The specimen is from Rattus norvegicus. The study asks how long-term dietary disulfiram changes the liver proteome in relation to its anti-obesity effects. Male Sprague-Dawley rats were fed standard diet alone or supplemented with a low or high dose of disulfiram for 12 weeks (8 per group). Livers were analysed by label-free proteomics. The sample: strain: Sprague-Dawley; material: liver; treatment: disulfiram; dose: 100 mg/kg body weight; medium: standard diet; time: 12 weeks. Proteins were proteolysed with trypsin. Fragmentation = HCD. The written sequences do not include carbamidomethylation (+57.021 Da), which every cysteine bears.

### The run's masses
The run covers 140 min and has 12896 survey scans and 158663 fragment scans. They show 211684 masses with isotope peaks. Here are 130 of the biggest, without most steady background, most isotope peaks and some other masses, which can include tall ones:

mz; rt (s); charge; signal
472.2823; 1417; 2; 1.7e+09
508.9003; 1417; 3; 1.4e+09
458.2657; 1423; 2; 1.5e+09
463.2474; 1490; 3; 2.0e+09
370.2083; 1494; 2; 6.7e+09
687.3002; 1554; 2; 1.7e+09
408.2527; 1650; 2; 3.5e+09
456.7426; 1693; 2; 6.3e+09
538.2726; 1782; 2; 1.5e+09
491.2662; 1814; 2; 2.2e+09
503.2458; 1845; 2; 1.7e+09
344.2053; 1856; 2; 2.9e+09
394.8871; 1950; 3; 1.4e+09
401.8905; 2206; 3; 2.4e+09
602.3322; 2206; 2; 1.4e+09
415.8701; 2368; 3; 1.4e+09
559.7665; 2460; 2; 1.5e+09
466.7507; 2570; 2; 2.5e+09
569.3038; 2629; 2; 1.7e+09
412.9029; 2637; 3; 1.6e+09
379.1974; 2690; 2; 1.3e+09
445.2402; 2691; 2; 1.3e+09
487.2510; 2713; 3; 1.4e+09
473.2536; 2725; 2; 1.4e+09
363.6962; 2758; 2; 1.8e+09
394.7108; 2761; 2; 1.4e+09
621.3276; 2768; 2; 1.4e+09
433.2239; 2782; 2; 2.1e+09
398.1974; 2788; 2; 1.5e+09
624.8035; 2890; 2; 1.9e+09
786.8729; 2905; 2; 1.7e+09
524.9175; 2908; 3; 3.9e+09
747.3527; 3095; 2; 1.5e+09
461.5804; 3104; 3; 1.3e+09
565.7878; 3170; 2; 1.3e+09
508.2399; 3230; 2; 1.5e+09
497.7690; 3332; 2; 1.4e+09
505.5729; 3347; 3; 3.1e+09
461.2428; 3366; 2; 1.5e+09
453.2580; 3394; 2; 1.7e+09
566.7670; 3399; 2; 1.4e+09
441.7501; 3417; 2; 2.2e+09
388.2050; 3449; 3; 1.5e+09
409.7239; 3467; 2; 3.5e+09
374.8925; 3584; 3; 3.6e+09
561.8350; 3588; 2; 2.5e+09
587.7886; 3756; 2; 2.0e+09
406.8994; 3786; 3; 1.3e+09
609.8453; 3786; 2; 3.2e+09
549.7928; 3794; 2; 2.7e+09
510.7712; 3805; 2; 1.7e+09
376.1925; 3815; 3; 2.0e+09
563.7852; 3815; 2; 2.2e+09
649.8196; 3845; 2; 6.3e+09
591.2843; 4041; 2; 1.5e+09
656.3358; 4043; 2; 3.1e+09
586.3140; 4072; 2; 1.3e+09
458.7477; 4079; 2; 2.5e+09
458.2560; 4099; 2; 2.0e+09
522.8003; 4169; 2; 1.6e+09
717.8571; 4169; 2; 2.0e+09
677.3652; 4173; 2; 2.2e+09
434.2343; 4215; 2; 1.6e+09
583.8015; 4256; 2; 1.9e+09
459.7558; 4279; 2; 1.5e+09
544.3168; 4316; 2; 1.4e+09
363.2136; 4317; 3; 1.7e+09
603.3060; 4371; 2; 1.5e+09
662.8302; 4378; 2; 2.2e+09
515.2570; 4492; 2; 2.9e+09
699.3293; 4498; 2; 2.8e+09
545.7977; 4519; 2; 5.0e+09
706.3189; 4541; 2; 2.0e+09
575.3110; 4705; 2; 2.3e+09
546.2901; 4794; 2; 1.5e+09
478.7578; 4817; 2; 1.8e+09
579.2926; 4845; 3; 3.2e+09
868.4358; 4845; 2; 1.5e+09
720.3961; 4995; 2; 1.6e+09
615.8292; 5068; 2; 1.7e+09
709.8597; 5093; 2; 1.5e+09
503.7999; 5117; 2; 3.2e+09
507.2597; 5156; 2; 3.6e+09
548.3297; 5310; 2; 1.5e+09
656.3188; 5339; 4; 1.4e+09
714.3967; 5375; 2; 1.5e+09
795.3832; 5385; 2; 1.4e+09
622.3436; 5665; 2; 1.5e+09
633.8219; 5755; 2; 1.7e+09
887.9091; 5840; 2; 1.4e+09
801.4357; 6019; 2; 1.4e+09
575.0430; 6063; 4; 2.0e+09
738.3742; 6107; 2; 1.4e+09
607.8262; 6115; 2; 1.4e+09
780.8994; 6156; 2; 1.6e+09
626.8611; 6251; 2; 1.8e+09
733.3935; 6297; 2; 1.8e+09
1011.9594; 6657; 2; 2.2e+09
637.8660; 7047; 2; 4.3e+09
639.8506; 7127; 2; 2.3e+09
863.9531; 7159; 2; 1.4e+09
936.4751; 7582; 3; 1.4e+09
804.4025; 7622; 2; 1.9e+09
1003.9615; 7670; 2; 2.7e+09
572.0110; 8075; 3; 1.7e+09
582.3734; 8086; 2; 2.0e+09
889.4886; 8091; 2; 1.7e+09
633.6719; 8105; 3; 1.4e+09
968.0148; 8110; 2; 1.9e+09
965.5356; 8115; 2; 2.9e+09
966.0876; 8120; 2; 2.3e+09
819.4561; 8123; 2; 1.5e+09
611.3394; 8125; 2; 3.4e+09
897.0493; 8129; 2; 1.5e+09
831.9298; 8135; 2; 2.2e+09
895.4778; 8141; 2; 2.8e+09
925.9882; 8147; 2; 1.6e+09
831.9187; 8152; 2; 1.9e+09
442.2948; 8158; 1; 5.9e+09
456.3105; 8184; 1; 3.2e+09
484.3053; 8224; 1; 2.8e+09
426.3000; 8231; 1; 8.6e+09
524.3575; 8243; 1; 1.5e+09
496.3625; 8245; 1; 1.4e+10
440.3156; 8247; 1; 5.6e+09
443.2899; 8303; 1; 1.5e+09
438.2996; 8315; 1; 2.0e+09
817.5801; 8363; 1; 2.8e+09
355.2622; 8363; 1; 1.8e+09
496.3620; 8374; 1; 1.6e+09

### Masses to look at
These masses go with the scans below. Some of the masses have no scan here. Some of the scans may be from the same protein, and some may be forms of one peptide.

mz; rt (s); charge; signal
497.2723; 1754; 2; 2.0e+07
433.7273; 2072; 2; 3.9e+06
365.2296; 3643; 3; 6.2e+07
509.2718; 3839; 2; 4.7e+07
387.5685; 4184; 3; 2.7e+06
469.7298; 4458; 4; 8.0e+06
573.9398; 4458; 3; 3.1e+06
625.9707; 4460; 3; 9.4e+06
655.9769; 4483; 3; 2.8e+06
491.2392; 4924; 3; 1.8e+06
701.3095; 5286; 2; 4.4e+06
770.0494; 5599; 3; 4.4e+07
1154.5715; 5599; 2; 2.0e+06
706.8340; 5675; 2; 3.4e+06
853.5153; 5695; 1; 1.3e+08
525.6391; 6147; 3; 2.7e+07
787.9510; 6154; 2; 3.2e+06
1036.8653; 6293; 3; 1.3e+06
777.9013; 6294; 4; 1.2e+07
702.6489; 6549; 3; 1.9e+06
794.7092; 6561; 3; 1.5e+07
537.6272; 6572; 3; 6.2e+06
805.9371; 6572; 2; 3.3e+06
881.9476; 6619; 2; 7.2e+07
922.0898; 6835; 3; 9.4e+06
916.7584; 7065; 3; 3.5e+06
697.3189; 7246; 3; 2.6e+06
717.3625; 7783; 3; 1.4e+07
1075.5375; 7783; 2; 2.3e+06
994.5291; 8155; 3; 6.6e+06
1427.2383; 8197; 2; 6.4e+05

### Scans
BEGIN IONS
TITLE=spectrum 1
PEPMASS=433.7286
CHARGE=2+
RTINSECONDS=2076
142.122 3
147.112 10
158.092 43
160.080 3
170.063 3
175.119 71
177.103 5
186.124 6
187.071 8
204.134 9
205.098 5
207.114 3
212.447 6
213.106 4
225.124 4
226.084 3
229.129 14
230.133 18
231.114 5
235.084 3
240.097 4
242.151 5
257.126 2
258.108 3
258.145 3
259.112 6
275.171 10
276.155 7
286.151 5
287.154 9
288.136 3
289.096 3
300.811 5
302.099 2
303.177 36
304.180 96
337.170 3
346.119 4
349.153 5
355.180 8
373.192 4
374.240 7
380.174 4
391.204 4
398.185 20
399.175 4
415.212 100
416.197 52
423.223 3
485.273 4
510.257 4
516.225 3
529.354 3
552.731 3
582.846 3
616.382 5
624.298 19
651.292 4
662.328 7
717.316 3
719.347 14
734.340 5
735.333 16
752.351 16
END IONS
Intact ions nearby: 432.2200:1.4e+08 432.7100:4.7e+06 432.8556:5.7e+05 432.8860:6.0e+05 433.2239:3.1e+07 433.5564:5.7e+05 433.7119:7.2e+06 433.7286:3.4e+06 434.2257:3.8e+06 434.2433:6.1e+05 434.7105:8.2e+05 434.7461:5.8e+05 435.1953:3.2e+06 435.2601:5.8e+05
Possible peptides: {"IQNSFEK selected as M+1": 0.90}
From: Glycogen debranching enzyme (Agl, A6HVA9)
Labelled peaks: 147.112 y1, 276.155 y2, 423.223 y3, 510.257 y4, 624.298 y5, 752.351 y6, 242.151 b2, 719.347 b6, 258.145 y2-H2O, 734.340 y6-H2O, 735.333 y6-NH3, 225.124 b2-NH3

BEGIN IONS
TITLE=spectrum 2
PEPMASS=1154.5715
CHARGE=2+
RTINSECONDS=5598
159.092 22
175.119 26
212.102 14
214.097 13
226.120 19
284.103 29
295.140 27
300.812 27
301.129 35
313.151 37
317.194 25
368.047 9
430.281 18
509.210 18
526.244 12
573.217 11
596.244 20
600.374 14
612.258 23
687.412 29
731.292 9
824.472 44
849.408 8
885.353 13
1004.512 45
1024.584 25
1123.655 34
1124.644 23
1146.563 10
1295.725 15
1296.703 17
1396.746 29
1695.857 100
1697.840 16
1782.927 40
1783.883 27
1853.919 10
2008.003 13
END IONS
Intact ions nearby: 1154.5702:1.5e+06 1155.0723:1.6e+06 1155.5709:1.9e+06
Possible peptides: {"WNPGASPSDTGDVSIHSGIIAAR": 0.99}
From: Glycogen debranching enzyme (Agl, A6HVA9)
Labelled peaks: 175.119 y1, 317.194 y3, 430.281 y4, 600.374 y6, 687.412 y7, 824.472 y8, 1024.584 y10, 1123.655 y11, 1295.725 y13, 1396.746 y14, 1695.857 y17, 1782.927 y18, 1853.919 y19, 2008.003 y21, 1004.512 y21^2, 301.129 b2, 526.244 b5, 284.103 b2-NH3, 509.210 b5-NH3, 596.244 b6-NH3, 212.102 internal-NP, 226.120 internal-PGA, 313.151 internal-PGAS, 573.217 internal-PSDTGD, 159.092 imm. W

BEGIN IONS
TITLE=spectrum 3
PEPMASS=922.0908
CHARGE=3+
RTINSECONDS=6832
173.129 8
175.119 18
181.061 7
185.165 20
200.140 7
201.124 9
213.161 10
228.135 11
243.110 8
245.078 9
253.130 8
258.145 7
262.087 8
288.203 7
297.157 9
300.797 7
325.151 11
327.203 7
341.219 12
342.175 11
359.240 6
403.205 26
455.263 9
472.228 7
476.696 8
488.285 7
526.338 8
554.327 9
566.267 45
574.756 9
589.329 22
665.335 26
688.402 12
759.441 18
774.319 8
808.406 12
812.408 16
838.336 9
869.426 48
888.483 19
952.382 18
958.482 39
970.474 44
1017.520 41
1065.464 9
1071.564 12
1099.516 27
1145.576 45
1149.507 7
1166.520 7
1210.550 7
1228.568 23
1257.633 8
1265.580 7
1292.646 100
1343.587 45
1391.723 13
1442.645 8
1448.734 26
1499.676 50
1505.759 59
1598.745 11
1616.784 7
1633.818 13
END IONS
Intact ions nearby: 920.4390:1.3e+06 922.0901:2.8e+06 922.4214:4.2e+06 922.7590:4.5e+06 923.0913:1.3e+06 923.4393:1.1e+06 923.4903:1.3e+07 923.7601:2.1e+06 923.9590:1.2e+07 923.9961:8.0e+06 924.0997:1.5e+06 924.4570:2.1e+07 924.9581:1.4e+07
Possible peptides: {"NM[Oxidation]KDEGFNITVGVDEETGFVYGGNR": 0.99}
From: Glycogen debranching enzyme (Agl, A6HVA9)
Labelled peaks: 175.119 y1, 403.205 y4, 566.267 y5, 665.335 y6, 812.408 y7, 869.426 y8, 970.474 y9, 1099.516 y10, 1228.568 y11, 1343.587 y12, 1442.645 y13, 1499.676 y14, 1598.745 y15, 262.087 b2, 838.336 b7, 952.382 b8, 476.696 b8^2, 1065.464 b9, 1166.520 b10, 1265.580 b11, 1210.550 y11-H2O, 574.756 b10-H2O^2, 173.129 internal-TV-CO, 200.140 internal-NI-CO, 201.124 internal-TV, 228.135 internal-NI, 245.078 internal-DE, 258.145 internal-TVG

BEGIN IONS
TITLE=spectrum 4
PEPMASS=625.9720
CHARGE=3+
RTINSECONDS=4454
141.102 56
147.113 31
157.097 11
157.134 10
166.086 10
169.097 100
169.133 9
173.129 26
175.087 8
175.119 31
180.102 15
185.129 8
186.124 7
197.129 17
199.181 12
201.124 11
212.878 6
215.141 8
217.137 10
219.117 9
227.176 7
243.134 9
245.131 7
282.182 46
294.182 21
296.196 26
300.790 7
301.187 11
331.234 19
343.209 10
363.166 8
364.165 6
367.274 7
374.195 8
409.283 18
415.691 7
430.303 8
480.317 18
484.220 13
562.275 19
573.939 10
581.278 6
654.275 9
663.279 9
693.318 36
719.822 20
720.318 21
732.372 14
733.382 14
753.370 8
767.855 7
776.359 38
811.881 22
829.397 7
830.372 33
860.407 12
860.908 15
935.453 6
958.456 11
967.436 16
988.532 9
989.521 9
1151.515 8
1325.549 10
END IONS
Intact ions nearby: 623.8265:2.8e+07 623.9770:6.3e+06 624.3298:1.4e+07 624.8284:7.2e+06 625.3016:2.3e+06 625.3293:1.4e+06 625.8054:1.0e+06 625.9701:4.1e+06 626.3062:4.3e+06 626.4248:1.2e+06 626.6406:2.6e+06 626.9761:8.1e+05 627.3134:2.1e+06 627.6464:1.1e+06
Possible peptides: {"GVPALIENDHHMNCIR": 0.99}
From: Glycogen debranching enzyme (Agl, A6HVA9)
Labelled peaks: 175.119 y1, 562.275 y4, 693.318 y5, 830.372 y6, 415.691 y6^2, 967.436 y7, 484.220 y7^2, 1325.549 y10, 663.279 y10^2, 719.822 y11^2, 776.359 y12^2, 811.881 y13^2, 860.407 y14^2, 573.939 y14^3, 157.097 b2, 654.275 y10-H2O^2, 767.855 y12-NH3^2, 282.182 internal-PAL, 720.318 y11^2 isotope, 860.908 y14^2 isotope

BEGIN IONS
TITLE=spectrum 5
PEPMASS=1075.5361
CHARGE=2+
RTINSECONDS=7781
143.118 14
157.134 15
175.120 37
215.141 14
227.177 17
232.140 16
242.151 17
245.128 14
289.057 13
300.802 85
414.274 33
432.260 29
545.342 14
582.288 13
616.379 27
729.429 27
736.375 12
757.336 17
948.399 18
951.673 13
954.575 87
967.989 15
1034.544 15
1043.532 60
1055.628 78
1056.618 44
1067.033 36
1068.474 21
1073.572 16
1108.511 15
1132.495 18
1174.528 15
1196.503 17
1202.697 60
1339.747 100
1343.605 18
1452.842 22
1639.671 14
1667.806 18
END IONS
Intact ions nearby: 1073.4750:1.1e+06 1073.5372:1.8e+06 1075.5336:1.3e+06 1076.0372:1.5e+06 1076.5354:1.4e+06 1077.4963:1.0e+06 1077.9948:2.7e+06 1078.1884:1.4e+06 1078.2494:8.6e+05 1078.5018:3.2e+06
Possible peptides: {"ESGYNM[Oxidation]IHFTPLQALGLSR": 0.99}
From: Glycogen debranching enzyme (Agl, A6HVA9)
Labelled peaks: 175.120 y1, 432.260 y4, 545.342 y5, 616.379 y6, 954.575 y9, 1055.628 y10, 1202.697 y11, 1339.747 y12, 1452.842 y13, 948.399 b8, 1196.503 b10, 245.128 y2-NH3, 1067.033 p-NH3^2, 242.151 internal-LQ

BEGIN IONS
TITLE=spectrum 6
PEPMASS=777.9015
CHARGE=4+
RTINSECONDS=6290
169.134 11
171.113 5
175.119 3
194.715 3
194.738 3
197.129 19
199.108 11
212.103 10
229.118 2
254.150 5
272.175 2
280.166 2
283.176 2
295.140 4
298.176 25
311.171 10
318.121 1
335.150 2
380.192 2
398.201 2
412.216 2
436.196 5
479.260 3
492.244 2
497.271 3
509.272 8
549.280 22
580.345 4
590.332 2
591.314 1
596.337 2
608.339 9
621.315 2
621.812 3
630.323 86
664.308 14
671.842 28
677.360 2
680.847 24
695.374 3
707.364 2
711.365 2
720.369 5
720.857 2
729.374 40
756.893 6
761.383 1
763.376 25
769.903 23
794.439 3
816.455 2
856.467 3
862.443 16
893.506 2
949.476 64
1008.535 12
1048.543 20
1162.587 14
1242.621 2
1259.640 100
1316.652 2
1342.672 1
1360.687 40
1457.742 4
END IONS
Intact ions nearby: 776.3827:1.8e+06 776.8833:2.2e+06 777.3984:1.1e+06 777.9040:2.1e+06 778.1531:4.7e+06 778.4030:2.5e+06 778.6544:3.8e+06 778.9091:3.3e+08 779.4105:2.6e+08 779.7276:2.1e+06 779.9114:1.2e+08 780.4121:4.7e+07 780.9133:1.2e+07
Possible peptides: {"WIHEHPESAYNLVNSPHLKPAWVLDR": 0.55, "LSADSGYIIPLPDIDPVPEEEDLGKRNR": 0.05}
From: Glycogen debranching enzyme (Agl, A6HVA9), if the peptide is right
Labelled peaks under the best match: 175.119 y1, 856.467 y7, 816.455 y14^2, 272.175 a2

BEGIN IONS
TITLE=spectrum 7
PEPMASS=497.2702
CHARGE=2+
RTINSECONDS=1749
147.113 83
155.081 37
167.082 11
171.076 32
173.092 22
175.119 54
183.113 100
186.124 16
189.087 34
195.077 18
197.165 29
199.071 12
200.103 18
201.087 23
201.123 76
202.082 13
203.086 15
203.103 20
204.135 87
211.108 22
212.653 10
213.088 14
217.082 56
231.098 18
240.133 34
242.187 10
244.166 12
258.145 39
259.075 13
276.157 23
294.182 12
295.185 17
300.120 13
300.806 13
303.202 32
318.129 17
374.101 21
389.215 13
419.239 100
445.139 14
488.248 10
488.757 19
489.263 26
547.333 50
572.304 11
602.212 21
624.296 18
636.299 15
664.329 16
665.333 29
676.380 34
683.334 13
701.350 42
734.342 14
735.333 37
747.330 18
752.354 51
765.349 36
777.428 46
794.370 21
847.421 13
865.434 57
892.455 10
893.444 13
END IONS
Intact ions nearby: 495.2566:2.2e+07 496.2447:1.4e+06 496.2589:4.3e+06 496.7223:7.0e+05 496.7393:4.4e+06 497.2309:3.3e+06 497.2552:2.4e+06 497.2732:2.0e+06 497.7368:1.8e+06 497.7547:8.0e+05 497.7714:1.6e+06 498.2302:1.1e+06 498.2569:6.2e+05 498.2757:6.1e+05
Possible peptides: {"KIQNSFEK": 0.99}
From: Glycogen debranching enzyme (Agl, A6HVA9)
Labelled peaks: 147.113 y1, 276.157 y2, 624.296 y5, 752.354 y6, 865.434 y7, 242.187 b2, 847.421 b7, 258.145 y2-H2O, 734.342 y6-H2O, 735.333 y6-NH3, 701.350 b6-NH3, 488.757 p-NH3^2

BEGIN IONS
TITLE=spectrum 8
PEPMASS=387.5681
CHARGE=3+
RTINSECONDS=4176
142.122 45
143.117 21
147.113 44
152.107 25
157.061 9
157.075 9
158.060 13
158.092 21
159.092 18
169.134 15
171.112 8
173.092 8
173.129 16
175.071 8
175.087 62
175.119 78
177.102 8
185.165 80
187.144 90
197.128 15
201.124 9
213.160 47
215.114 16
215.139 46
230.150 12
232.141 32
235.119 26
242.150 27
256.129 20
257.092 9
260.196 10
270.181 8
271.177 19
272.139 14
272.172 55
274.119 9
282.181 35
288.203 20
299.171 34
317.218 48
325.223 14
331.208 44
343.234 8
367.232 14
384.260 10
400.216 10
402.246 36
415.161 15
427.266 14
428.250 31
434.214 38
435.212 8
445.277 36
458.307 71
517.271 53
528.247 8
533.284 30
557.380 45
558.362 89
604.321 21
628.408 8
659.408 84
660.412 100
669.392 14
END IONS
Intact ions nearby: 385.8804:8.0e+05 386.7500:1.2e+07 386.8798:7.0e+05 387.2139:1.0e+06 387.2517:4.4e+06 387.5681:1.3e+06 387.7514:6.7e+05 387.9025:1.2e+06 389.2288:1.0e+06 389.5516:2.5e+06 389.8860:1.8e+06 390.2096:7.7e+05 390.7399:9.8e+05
Possible peptides: {"PHAQVAVGILR": 0.99}
From: Glycogen debranching enzyme (Agl, A6HVA9)
Labelled peaks: 175.119 y1, 288.203 y2, 458.307 y4, 557.380 y5, 628.408 y6, 235.119 b2, 434.214 b4, 533.284 b5, 604.321 b6, 158.092 y1-NH3, 271.177 y2-NH3, 384.260 y3-NH3, 428.250 b9-H2O^2, 270.181 internal-VAV, 299.171 internal-AQV

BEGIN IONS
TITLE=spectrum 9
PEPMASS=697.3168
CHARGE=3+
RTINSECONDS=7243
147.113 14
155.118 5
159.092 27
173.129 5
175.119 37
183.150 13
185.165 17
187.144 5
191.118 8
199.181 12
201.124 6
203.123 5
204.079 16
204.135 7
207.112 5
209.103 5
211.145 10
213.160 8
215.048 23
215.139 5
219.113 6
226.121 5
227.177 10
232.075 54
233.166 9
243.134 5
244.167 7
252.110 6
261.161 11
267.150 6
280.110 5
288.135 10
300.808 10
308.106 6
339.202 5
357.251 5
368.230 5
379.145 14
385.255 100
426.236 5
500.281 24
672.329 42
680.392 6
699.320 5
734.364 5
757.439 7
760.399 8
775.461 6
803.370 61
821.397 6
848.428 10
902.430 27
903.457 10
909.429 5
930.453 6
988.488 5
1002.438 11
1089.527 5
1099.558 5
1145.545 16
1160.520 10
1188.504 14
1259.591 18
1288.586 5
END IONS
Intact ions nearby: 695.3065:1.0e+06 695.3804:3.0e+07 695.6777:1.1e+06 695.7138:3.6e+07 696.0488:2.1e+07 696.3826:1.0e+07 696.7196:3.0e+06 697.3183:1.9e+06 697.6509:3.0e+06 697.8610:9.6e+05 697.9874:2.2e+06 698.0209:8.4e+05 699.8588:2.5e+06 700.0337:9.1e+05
Possible peptides: {"ACFLMAHNGWVMGDDPLR": 0.99}
From: Glycogen debranching enzyme (Agl, A6HVA9)
Labelled peaks: 175.119 y1, 385.255 y3, 500.281 y4, 672.329 y6, 803.370 y7, 902.430 y8, 1145.545 y10, 1259.591 y11, 232.075 b2, 379.145 b3, 1002.438 b9, 1188.504 b10, 368.230 y3-NH3, 204.079 a2, 183.150 internal-PL-CO, 209.103 internal-AH, 211.145 internal-PL, 233.166 internal-FL-CO, 252.110 internal-HN, 261.161 internal-FL, 280.110 internal-CF-CO, 288.135 internal-VMG, 308.106 internal-CF, 159.092 imm. W

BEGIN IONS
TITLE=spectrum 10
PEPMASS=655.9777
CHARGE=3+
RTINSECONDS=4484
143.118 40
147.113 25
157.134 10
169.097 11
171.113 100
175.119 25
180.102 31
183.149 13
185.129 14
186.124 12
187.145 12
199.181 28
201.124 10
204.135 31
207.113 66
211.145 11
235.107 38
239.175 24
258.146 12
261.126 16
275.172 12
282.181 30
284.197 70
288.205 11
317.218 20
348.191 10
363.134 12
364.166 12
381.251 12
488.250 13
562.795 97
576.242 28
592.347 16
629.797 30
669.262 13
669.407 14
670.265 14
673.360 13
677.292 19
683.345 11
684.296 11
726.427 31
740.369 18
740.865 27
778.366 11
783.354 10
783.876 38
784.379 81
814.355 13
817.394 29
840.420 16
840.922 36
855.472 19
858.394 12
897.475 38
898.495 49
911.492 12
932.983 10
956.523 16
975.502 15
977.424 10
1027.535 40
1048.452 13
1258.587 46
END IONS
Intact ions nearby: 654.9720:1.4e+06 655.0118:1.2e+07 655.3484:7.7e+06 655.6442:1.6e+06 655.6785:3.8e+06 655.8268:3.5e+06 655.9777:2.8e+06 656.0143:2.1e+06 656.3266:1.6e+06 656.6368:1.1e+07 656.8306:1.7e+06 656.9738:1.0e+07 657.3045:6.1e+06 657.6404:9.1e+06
Possible peptides: {"KDENSINGMPNM[Oxidation]TVELR selected as M+2": 0.25}
From: Glycogen debranching enzyme (Agl, A6HVA9), if the peptide is right
Labelled peaks: 175.119 y1, 288.205 y2, 975.502 y8, 488.250 y8^2, 858.394 b8, 911.492 y8-CH4SO, 235.107 b4-H2O^2, 783.354 b7-H2O

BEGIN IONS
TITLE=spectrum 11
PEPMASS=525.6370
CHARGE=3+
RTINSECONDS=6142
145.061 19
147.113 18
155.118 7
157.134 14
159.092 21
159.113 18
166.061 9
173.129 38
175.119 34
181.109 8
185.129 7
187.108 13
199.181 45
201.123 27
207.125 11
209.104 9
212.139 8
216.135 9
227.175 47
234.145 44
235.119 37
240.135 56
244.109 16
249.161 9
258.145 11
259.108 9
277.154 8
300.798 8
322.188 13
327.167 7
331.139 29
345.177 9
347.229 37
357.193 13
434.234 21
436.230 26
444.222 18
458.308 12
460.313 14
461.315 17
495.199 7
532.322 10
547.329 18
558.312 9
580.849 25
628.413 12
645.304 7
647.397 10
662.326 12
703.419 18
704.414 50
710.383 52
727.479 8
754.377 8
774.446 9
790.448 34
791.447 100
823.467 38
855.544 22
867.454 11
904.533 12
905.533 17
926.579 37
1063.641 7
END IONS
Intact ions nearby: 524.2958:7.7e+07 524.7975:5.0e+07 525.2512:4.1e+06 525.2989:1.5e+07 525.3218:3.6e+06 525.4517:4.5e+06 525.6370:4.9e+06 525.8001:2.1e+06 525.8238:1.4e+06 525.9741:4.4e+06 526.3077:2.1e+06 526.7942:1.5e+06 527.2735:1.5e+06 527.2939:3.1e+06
Compared with scan 8, the neutral mass is about 414.21 Da heavier. Recurring here: scan 8's y1, y4 and y6.
Possible peptides: {"VSLDPHAQVAVGILR": 0.99}
From: Glycogen debranching enzyme (Agl, A6HVA9)
Labelled peaks: 175.119 y1, 458.308 y4, 628.413 y6, 727.479 y7, 855.544 y8, 926.579 y9, 1063.641 y10, 532.322 y10^2, 580.849 y11^2, 187.108 b2, 159.113 a2
Apparently also in the isolation window: GSLSGWILSK (2+, m/z 524.30): 145.061 b2, 147.113 y1, 234.145 y2, 258.145 b3, 345.177 b4, 347.229 y3, 460.313 y4, 703.419 y6, 790.448 y7

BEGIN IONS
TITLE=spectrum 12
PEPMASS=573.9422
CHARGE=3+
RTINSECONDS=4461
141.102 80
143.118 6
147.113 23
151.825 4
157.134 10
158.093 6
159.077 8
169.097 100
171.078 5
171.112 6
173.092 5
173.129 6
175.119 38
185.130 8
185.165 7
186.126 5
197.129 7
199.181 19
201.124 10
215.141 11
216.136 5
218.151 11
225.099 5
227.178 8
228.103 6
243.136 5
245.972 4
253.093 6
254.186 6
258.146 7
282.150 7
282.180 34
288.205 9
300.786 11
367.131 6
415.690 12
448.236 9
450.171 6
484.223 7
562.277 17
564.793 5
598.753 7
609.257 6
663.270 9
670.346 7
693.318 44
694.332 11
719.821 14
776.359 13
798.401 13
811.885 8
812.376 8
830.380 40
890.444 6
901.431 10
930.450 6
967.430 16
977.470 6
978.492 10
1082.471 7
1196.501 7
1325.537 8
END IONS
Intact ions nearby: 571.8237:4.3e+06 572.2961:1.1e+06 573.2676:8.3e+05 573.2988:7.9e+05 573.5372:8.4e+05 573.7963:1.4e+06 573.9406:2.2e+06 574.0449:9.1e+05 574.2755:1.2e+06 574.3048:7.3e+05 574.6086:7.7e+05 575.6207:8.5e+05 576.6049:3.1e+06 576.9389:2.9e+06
Against scan 4, this peptide measures about 156.09 Da lighter. The peaks in common include that scan's y6^2, y7, y7^2, y10, y10^2, y11^2, y12^2 and y13^2.
Possible peptides: {"PALIENDHHMNCIR": 0.99}
From: Glycogen debranching enzyme (Agl, A6HVA9)
Labelled peaks: 175.119 y1, 288.205 y2, 448.236 y3, 562.277 y4, 693.318 y5, 830.380 y6, 415.690 y6^2, 967.430 y7, 484.223 y7^2, 1082.471 y8, 1196.501 y9, 598.753 y9^2, 1325.537 y10, 663.270 y10^2, 719.821 y11^2, 776.359 y12^2, 811.885 y13^2, 169.097 b2, 282.180 b3, 890.444 b8, 158.093 y1-NH3, 141.102 a2, 254.186 a3, 157.134 internal-AL-CO, 185.130 internal-AL, 199.181 internal-LI-CO, 215.141 internal-IE-CO, 225.099 internal-DH-CO, 227.178 internal-LI, 243.136 internal-IE, 253.093 internal-DH

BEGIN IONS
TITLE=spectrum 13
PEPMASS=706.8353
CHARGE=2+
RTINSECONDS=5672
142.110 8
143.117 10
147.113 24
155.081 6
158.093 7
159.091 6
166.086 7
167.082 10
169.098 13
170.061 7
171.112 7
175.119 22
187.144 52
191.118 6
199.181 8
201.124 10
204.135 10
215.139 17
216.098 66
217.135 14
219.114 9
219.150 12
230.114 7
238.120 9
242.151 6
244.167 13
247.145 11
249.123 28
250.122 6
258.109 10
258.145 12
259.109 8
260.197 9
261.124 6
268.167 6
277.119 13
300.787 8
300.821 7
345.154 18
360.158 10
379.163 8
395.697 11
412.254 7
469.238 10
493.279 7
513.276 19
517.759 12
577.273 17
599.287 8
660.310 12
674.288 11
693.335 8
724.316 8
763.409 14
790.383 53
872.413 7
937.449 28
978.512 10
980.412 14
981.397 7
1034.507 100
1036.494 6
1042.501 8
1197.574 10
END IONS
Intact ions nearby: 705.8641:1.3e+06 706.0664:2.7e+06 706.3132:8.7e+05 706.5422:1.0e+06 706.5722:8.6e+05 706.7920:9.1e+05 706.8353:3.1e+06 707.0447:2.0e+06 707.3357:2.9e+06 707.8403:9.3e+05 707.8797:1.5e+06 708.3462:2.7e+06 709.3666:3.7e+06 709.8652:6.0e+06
Possible peptides: {"TNYPFPGEAFNR": 0.99}
From: Glycogen debranching enzyme (Agl, A6HVA9)
Labelled peaks: 175.119 y1, 693.335 y6, 790.383 y7, 395.697 y7^2, 937.449 y8, 469.238 y8^2, 1034.507 y9, 517.759 y9^2, 1197.574 y10, 599.287 y10^2, 216.098 b2, 379.163 b3, 158.093 y1-NH3, 258.109 internal-GEA

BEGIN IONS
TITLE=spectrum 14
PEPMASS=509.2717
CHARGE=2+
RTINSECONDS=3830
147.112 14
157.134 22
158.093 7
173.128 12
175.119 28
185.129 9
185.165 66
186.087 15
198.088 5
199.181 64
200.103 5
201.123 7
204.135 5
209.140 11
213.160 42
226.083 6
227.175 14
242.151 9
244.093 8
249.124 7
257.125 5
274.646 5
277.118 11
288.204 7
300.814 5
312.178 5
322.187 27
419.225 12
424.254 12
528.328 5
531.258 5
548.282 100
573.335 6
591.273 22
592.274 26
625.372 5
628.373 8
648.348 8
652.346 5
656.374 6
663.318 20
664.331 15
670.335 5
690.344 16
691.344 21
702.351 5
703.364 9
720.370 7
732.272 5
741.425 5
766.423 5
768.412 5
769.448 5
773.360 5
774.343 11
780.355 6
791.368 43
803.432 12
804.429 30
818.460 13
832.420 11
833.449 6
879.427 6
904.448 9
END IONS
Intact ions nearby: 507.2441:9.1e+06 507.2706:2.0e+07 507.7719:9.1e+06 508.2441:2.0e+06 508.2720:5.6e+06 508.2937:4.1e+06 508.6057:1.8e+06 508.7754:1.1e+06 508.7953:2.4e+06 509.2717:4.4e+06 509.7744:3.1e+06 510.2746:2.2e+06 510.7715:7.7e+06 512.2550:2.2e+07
Possible peptides: {"IIQDPEFR": 0.99}
From: Glycogen debranching enzyme (Agl, A6HVA9)
Labelled peaks: 175.119 y1, 322.187 y2, 548.282 y4, 274.646 y4^2, 791.368 y6, 904.448 y7, 227.175 b2, 158.093 y1-NH3, 531.258 y4-NH3, 773.360 y6-H2O, 774.343 y6-NH3, 199.181 a2

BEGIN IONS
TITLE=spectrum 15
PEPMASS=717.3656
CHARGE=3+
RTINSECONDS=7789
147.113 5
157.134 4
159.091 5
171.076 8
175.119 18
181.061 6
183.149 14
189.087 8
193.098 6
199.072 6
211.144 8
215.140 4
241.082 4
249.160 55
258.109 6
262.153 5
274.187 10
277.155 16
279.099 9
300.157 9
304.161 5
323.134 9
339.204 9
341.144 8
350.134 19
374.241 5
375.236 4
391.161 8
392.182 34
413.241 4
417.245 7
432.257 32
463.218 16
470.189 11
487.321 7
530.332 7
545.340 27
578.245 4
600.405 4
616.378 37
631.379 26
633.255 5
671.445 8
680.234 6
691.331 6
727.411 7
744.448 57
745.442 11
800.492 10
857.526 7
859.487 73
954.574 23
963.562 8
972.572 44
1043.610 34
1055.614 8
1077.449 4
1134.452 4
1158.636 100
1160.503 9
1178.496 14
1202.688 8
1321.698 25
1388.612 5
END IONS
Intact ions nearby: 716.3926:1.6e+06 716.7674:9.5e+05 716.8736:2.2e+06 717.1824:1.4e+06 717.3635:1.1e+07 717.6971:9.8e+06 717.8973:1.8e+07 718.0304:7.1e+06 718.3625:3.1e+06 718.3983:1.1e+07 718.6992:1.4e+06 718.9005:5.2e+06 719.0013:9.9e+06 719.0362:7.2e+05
The same neutral mass as scan 5, in a different charge state and at about the same time. Shared peaks include that scan's y1, y4, y5, y6, y9, y10 and y11.
Possible peptides: {"ESGYNM[Oxidation]IHFTPLQALGLSR": 0.90}
From: Glycogen debranching enzyme (Agl, A6HVA9)
Labelled peaks: 175.119 y1, 262.153 y2, 375.236 y3, 432.257 y4, 545.340 y5, 616.378 y6, 744.448 y7, 857.526 y8, 954.574 y9, 1055.614 y10, 1202.688 y11, 727.411 y7-NH3, 199.072 b2-H2O, 680.234 b6-H2O, 1077.449 b9-H2O, 1178.496 b10-H2O, 1388.612 b12-H2O, 189.087 a2, 339.204 internal-PLQ

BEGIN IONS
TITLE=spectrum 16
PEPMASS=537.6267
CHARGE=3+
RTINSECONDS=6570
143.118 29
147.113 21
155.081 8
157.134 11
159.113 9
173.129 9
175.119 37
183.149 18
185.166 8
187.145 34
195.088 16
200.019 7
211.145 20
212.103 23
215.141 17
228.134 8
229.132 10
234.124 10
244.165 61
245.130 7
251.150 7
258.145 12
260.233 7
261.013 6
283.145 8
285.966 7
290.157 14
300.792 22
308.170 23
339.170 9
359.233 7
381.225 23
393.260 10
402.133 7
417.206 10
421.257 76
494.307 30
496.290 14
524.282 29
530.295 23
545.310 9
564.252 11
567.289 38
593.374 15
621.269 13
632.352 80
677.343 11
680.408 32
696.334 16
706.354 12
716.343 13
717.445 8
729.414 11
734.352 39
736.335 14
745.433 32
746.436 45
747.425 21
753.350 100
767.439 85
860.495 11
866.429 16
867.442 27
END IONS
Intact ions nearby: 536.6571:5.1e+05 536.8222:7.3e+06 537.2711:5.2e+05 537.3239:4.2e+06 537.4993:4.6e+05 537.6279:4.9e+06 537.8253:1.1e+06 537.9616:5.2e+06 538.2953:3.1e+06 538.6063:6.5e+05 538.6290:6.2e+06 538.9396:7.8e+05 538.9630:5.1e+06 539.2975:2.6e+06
Possible peptides: {"HGLIPNLLGEGTYAR": 0.99}
From: Glycogen debranching enzyme (Agl, A6HVA9)
Labelled peaks: 175.119 y1, 567.289 y5, 696.334 y6, 753.350 y7, 866.429 y8, 195.088 b2, 308.170 b3, 421.257 b4, 632.352 b6, 745.433 b7, 229.132 y2-NH3, 736.335 y7-NH3, 290.157 b3-H2O, 393.260 a4, 717.445 a7

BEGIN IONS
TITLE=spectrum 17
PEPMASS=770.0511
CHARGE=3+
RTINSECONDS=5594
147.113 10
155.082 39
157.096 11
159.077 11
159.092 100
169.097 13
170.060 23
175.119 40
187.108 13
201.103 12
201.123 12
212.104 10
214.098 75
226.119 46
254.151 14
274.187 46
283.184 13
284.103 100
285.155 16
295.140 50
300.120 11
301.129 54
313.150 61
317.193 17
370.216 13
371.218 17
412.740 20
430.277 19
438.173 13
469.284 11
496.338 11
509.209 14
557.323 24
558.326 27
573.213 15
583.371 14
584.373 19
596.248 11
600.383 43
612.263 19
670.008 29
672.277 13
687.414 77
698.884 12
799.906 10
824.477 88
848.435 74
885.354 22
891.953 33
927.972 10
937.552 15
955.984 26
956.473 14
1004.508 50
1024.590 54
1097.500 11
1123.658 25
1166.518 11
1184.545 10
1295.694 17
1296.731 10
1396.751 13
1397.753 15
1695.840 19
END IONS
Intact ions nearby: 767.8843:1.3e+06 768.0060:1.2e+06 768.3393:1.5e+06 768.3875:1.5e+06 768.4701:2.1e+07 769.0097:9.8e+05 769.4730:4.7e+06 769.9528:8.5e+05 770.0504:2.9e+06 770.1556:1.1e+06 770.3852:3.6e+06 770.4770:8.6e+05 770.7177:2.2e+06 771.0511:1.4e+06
Same neutral mass as scan 2, in a different charge state and at about the same time. Recurring here: that scan's y4, y6, y7, y8, y10, y11, y14 and y21^2.
Possible peptides: {"WNPGASPSDTGDVSIHSGIIAAR": 0.99}
From: Glycogen debranching enzyme (Agl, A6HVA9)
Labelled peaks: 175.119 y1, 317.193 y3, 430.277 y4, 600.383 y6, 687.414 y7, 824.477 y8, 412.740 y8^2, 937.552 y9, 469.284 y9^2, 1024.590 y10, 1123.658 y11, 1295.694 y13, 1396.751 y14, 698.884 y14^2, 799.906 y16^2, 848.435 y17^2, 891.953 y18^2, 955.984 y20^2, 1004.508 y21^2, 670.008 y21^3, 301.129 b2, 284.103 b2-NH3, 438.173 b4-NH3, 509.209 b5-NH3, 596.248 b6-NH3, 155.082 internal-PG, 159.077 internal-AS, 169.097 internal-VS-H2O, 187.108 internal-VS, 201.123 internal-SI, 212.104 internal-NP, 226.119 internal-PGA, 300.120 internal-PSD, 313.150 internal-PGAS, 573.213 internal-PSDTGD, 159.092 imm. W, 1397.753 y14 isotope

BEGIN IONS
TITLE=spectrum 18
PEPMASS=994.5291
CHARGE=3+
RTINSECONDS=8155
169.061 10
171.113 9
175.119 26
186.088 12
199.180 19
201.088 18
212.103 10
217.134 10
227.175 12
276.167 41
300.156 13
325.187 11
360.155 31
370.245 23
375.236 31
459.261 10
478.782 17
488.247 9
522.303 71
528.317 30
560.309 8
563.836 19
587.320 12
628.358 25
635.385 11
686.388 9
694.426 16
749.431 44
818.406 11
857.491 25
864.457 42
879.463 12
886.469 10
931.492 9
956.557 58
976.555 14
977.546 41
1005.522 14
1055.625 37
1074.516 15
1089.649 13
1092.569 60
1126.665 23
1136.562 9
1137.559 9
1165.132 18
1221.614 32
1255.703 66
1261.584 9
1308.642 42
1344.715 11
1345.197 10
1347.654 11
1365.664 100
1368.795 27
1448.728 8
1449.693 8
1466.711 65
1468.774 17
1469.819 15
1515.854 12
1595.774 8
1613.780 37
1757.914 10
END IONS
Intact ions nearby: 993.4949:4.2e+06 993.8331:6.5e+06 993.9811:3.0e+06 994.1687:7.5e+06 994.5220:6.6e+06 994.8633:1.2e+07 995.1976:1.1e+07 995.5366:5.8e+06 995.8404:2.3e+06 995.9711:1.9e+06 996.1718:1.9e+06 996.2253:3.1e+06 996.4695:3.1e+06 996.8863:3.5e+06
Possible peptides: {"KLQPNLYVVAELFTGSEDLDNIFVTR": 0.99}
From: Glycogen debranching enzyme (Agl, A6HVA9)
Labelled peaks: 175.119 y1, 276.167 y2, 375.236 y3, 522.303 y4, 635.385 y5, 749.431 y6, 864.457 y7, 977.546 y8, 1092.569 y9, 1221.614 y10, 1308.642 y11, 1365.664 y12, 1466.711 y13, 1613.780 y14, 370.245 b3, 694.426 b6, 857.491 b7, 956.557 b8, 478.782 b8^2, 1055.625 b9, 528.317 b9^2, 1126.665 b10, 563.836 b10^2, 1255.703 b11, 628.358 b11^2, 1368.795 b12, 1515.854 b13, 1347.654 y12-H2O, 1449.693 y13-NH3, 1595.774 y14-H2O, 1345.197 b24-NH3^2, 171.113 internal-VA, 201.088 internal-AE, 212.103 internal-PN, 300.156 internal-VAE, 325.187 internal-PNL, 488.247 internal-PNLY, 587.320 internal-PNLYV, 686.388 internal-PNLYVV

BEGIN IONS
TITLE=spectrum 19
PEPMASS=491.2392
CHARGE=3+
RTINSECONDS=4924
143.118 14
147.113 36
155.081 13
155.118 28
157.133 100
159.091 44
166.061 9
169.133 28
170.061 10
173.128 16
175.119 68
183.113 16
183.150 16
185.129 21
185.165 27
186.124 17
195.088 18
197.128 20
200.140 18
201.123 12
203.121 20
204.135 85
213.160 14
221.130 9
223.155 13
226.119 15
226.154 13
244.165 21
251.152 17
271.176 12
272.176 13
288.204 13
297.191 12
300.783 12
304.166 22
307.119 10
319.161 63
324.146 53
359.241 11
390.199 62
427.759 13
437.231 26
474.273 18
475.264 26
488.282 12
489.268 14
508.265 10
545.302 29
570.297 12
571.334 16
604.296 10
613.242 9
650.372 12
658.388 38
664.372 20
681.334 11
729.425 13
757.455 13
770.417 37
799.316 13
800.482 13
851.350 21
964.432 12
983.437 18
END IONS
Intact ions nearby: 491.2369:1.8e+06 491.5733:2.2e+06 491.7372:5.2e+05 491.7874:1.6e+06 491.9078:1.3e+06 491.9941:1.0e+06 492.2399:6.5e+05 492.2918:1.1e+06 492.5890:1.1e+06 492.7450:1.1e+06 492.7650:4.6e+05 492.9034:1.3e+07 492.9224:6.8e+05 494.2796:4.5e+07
Possible peptides: {"ALWHLSCDVADGK": 0.99}
From: Glycogen debranching enzyme (Agl, A6HVA9)
Labelled peaks: 147.113 y1, 204.135 y2, 319.161 y3, 390.199 y4, 489.268 y5, 604.296 y6, 851.350 y8, 964.432 y9, 185.129 b2, 508.265 b4, 983.437 b8, 186.124 y2-H2O, 157.133 a2, 437.231 internal-LWH, 159.091 imm. W

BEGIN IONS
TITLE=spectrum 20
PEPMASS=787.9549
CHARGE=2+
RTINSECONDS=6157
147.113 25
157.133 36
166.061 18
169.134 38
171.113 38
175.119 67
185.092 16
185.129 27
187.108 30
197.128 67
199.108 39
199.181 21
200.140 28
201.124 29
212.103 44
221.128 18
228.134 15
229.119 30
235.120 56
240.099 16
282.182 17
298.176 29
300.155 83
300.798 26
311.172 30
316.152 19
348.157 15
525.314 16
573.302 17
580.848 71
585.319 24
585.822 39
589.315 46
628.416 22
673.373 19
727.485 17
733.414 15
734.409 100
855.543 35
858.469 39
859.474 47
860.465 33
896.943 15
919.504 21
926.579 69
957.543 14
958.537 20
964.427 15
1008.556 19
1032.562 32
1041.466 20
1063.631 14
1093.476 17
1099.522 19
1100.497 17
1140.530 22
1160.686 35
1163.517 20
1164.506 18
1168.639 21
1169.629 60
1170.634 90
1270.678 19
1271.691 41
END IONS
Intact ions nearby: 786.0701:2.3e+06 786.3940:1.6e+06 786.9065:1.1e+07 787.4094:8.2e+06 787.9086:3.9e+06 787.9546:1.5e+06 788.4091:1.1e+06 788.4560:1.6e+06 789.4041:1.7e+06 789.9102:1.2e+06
The same neutral mass as scan 11, at another charge and at about the same time. Shared peaks include that scan's b2, y1, y6, y7, y8, y9, y10 and y11^2.
Possible peptides: {"VSLDPHAQVAVGILR": 0.99}
From: Glycogen debranching enzyme (Agl, A6HVA9)
Labelled peaks: 175.119 y1, 628.416 y6, 727.485 y7, 855.543 y8, 926.579 y9, 1063.631 y10, 1160.686 y11, 580.848 y11^2, 187.108 b2, 282.182 b3-H2O, 1270.678 b13-NH3

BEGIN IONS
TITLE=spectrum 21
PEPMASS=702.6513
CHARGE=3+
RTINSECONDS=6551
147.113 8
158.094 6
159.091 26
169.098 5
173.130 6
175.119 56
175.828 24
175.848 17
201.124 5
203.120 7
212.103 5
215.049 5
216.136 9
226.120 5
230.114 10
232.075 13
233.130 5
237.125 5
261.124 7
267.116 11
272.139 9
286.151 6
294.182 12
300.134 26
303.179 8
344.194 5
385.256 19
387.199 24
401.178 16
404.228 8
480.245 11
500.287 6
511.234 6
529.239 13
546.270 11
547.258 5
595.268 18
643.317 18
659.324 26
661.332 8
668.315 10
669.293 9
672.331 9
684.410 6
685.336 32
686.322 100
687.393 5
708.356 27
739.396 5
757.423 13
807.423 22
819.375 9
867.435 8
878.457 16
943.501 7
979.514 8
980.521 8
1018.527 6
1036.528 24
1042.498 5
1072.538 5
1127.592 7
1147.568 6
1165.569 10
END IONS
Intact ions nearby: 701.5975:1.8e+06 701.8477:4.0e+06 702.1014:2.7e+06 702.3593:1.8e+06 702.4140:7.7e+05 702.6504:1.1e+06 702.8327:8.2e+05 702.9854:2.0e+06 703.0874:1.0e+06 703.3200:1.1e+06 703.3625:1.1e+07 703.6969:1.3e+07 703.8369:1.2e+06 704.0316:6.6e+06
Against scan 9, this peptide measures about 16.00 Da heavier. Recurring here: scan 9's b2, y1, y3, y4 and y6. Moved by the same mass: scan 9's y7 to 819.375.
Possible peptides: {"ACFLMAHNGWVM[Oxidation]GDDPLR": 0.85}
From: Glycogen debranching enzyme (Agl, A6HVA9)
Labelled peaks: 175.119 y1, 385.256 y3, 500.287 y4, 672.331 y6, 819.375 y7, 232.075 b2, 158.094 y1-NH3, 401.178 y7-H2O^2, 159.091 imm. W

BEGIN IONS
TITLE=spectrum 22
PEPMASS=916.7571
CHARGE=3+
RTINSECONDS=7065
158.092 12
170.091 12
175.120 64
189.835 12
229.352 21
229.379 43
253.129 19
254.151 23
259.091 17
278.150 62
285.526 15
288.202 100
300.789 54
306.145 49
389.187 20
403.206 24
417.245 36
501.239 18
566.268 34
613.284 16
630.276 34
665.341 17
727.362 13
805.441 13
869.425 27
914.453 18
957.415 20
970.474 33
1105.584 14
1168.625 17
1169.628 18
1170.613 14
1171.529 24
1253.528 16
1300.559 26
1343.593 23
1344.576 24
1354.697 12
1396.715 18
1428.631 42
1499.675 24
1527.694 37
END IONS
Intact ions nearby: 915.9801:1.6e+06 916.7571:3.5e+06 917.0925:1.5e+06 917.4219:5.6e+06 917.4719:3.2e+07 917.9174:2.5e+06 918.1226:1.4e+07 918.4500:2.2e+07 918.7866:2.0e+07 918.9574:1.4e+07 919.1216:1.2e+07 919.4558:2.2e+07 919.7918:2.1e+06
Compared with scan 3, the neutral mass is about 16.00 Da lighter. The peaks in common include that scan's y1, y4, y5, y6, y8, y9, y12 and y14.
Possible peptides: {"NMKDEGFNITVGVDEETGFVYGGNR": 0.90}
From: Glycogen debranching enzyme (Agl, A6HVA9)
Labelled peaks: 175.120 y1, 403.206 y4, 566.268 y5, 665.341 y6, 869.425 y8, 970.474 y9, 1343.593 y12, 1499.675 y14, 158.092 y1-NH3, 306.145 internal-TGF

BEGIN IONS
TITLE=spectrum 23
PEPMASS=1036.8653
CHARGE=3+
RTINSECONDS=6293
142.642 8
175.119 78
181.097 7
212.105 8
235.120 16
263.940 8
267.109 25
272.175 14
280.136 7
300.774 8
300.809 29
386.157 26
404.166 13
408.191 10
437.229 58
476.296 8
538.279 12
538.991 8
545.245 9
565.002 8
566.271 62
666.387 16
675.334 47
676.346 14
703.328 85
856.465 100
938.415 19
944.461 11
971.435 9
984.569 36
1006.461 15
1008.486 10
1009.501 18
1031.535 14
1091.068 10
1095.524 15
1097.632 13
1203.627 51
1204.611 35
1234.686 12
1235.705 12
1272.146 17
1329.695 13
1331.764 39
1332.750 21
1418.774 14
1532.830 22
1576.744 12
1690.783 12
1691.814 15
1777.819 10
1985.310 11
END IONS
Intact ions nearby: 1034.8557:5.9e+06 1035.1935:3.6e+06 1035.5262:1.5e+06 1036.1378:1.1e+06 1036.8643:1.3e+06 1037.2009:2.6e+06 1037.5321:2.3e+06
Possible peptides: {"WIHEHPESAYNLVNSPHLKPAWVLDR": 0.90}
From: Glycogen debranching enzyme (Agl, A6HVA9)
Labelled peaks: 175.119 y1, 856.465 y7, 984.569 y8, 1097.632 y9, 1234.686 y10, 1331.764 y11, 666.387 y11^2, 1418.774 y12, 1532.830 y13, 1203.627 y21^2, 1272.146 y22^2, 437.229 b3, 566.271 b4, 703.328 b5, 1576.744 b13, 1690.783 b14, 1777.819 b15, 1006.461 b17^2, 272.175 a2, 675.334 a5, 235.120 internal-HP, 267.109 internal-HE, 386.157 internal-HEH-H2O, 404.166 internal-HEH, 476.296 internal-PHLK

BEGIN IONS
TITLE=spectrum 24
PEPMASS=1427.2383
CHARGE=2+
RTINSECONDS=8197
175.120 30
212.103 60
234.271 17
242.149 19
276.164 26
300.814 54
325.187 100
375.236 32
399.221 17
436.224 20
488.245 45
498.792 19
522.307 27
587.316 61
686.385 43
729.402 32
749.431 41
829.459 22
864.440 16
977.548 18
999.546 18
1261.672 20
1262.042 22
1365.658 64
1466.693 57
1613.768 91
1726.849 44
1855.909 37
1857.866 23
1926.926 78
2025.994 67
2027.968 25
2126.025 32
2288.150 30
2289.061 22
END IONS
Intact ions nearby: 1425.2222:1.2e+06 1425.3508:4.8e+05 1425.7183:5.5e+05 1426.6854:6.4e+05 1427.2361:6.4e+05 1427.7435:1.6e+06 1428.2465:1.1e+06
Compared with scan 18, this peptide measures about 128.10 Da lighter. The peaks in common include that scan's y3, y4, y6, y7, y8, y12, y13 and y14. Moved by the same mass: that scan's b3 to 242.149 (b2 here), b7 to 729.402 (b6 here).
Possible peptides: {"LQPNLYVVAELFTGSEDLDNIFVTR": 0.99}
From: Glycogen debranching enzyme (Agl, A6HVA9)
Labelled peaks: 175.120 y1, 276.164 y2, 375.236 y3, 522.307 y4, 749.431 y6, 864.440 y7, 977.548 y8, 1365.658 y12, 1466.693 y13, 1613.768 y14, 1726.849 y15, 1855.909 y16, 1926.926 y17, 2025.994 y18, 2288.150 y20, 242.149 b2, 729.402 b6, 436.224 b4-NH3, 212.103 internal-PN, 325.187 internal-PNL, 399.221 internal-VVAE, 488.245 internal-PNLY, 587.316 internal-PNLYV, 686.385 internal-PNLYVV

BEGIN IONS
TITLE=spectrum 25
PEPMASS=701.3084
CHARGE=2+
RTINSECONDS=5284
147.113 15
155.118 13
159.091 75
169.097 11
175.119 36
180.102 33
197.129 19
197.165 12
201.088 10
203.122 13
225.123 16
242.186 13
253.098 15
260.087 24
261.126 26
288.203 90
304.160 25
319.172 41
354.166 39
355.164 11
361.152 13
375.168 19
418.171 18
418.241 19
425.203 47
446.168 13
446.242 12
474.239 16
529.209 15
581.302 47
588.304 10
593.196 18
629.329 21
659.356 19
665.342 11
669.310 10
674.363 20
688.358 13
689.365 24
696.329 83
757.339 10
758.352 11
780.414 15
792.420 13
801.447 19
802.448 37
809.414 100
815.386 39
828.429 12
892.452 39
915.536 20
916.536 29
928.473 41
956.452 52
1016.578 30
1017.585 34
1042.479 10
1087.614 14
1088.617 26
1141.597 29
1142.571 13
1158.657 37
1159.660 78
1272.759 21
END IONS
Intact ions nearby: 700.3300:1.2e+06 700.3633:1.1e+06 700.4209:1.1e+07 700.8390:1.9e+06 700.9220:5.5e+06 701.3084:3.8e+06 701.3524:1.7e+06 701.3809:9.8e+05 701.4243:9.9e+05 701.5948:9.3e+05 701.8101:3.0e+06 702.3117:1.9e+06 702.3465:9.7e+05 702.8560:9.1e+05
Possible peptides: {"SGDWM[Oxidation]IDYVSGR": 0.99}
From: Glycogen debranching enzyme (Agl, A6HVA9)
Labelled peaks: 175.119 y1, 319.172 y3, 418.241 y4, 581.302 y5, 696.329 y6, 809.414 y7, 956.452 y8, 260.087 b3, 446.168 b4, 593.196 b5, 892.452 y8-CH4SO, 418.171 a4, 669.310 p-CH4SO^2, 159.091 imm. W
Apparently also in the isolation window: IM[Oxidation]NVIGEPIDER (2+, m/z 701.35): 261.126 b2, 304.160 y2, 375.168 b3, 474.239 b4, 629.329 y5, 815.386 y7, 928.473 y8

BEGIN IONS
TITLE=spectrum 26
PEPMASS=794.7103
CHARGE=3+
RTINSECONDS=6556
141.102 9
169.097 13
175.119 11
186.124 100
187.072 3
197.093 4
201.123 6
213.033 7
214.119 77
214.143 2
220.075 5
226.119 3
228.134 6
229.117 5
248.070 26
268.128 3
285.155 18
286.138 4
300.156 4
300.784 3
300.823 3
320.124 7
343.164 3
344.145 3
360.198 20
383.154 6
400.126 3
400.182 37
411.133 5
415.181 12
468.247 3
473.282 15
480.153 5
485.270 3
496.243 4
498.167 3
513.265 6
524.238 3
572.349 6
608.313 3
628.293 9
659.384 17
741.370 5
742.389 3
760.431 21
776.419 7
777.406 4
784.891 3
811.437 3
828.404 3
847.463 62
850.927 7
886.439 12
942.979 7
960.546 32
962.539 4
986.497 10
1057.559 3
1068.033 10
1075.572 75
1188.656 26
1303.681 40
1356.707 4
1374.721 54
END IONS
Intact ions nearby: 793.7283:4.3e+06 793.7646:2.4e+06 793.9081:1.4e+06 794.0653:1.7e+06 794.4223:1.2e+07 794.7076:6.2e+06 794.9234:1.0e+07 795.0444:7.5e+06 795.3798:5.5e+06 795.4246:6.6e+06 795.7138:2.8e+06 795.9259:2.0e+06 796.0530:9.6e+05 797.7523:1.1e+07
Possible peptides: {"SCYSLADQLELNPDFSRPNR": 0.90}
From: Glycogen debranching enzyme (Agl, A6HVA9)
Labelled peaks: 175.119 y1, 776.419 y6, 608.313 y10^2, 850.927 y14^2, 886.439 y15^2, 942.979 y16^2, 986.497 y17^2, 1068.033 y18^2, 248.070 b2, 411.133 b3, 498.167 b4, 784.891 y13-NH3^2, 480.153 b4-H2O, 220.075 a2
Apparently also in the isolation window: NVADIDLSTSVLGQR (2+, m/z 794.42): 214.119 b2, 285.155 b3, 360.198 y3, 400.182 b4, 473.282 y4, 513.265 b5, 572.349 y5, 628.293 b6, 659.384 y6, 760.431 y7, 828.404 b8, 847.463 y8, 960.546 y9, 1075.572 y10, 1188.656 y11, 1303.681 y12, 1374.721 y13

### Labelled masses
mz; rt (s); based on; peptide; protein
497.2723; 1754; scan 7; KIQNSFEK; Agl
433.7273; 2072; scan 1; IQNSFEK selected as M+1; Agl
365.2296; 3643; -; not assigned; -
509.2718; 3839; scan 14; IIQDPEFR; Agl
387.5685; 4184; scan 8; PHAQVAVGILR; Agl
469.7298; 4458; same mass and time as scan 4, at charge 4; GVPALIENDHHMNCIR; Agl
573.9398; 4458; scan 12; PALIENDHHMNCIR; Agl
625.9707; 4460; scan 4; GVPALIENDHHMNCIR; Agl
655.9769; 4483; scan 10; KDENSINGMPNM[Oxidation]TVELR selected as M+2 (only a guess); Agl, if the peptide is right
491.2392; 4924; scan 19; ALWHLSCDVADGK; Agl
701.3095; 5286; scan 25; SGDWM[Oxidation]IDYVSGR; Agl
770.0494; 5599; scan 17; WNPGASPSDTGDVSIHSGIIAAR; Agl
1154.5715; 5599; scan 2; WNPGASPSDTGDVSIHSGIIAAR; Agl
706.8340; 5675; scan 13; TNYPFPGEAFNR; Agl
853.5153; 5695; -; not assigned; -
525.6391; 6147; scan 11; VSLDPHAQVAVGILR; Agl
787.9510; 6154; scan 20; VSLDPHAQVAVGILR; Agl
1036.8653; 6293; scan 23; WIHEHPESAYNLVNSPHLKPAWVLDR; Agl
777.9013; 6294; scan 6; WIHEHPESAYNLVNSPHLKPAWVLDR (uncertain); Agl, if the peptide is right
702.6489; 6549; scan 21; ACFLMAHNGWVM[Oxidation]GDDPLR; Agl
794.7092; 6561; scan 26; SCYSLADQLELNPDFSRPNR; Agl
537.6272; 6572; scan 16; HGLIPNLLGEGTYAR; Agl
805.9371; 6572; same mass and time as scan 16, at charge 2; HGLIPNLLGEGTYAR; Agl
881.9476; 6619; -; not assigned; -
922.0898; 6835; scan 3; NM[Oxidation]KDEGFNITVGVDEETGFVYGGNR; Agl
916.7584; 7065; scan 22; NMKDEGFNITVGVDEETGFVYGGNR; Agl
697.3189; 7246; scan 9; ACFLMAHNGWVMGDDPLR; Agl
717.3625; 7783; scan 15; ESGYNM[Oxidation]IHFTPLQALGLSR; Agl
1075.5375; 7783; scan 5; ESGYNM[Oxidation]IHFTPLQALGLSR; Agl
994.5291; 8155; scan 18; KLQPNLYVVAELFTGSEDLDNIFVTR; Agl
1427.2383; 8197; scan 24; LQPNLYVVAELFTGSEDLDNIFVTR; Agl

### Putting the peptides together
- Scans 1, 2, 3, 4, 5, 7, 8, 9, 11, 12, 13, 14, 15, 16, 17, 18, 19, 20, 21, 22, 23, 24, 25 and 26: 19 peptides of Glycogen debranching enzyme (Agl, A6HVA9). These scans cover residues 48-59, 152-190, 227-265, 270-285, 335-342, 452-469, 545-570, 680-702, 850-864, 962-973, 1133-1147, 1229-1253 and 1330-1337 of its 1532 residues. Scans 6 and 10 may belong here too.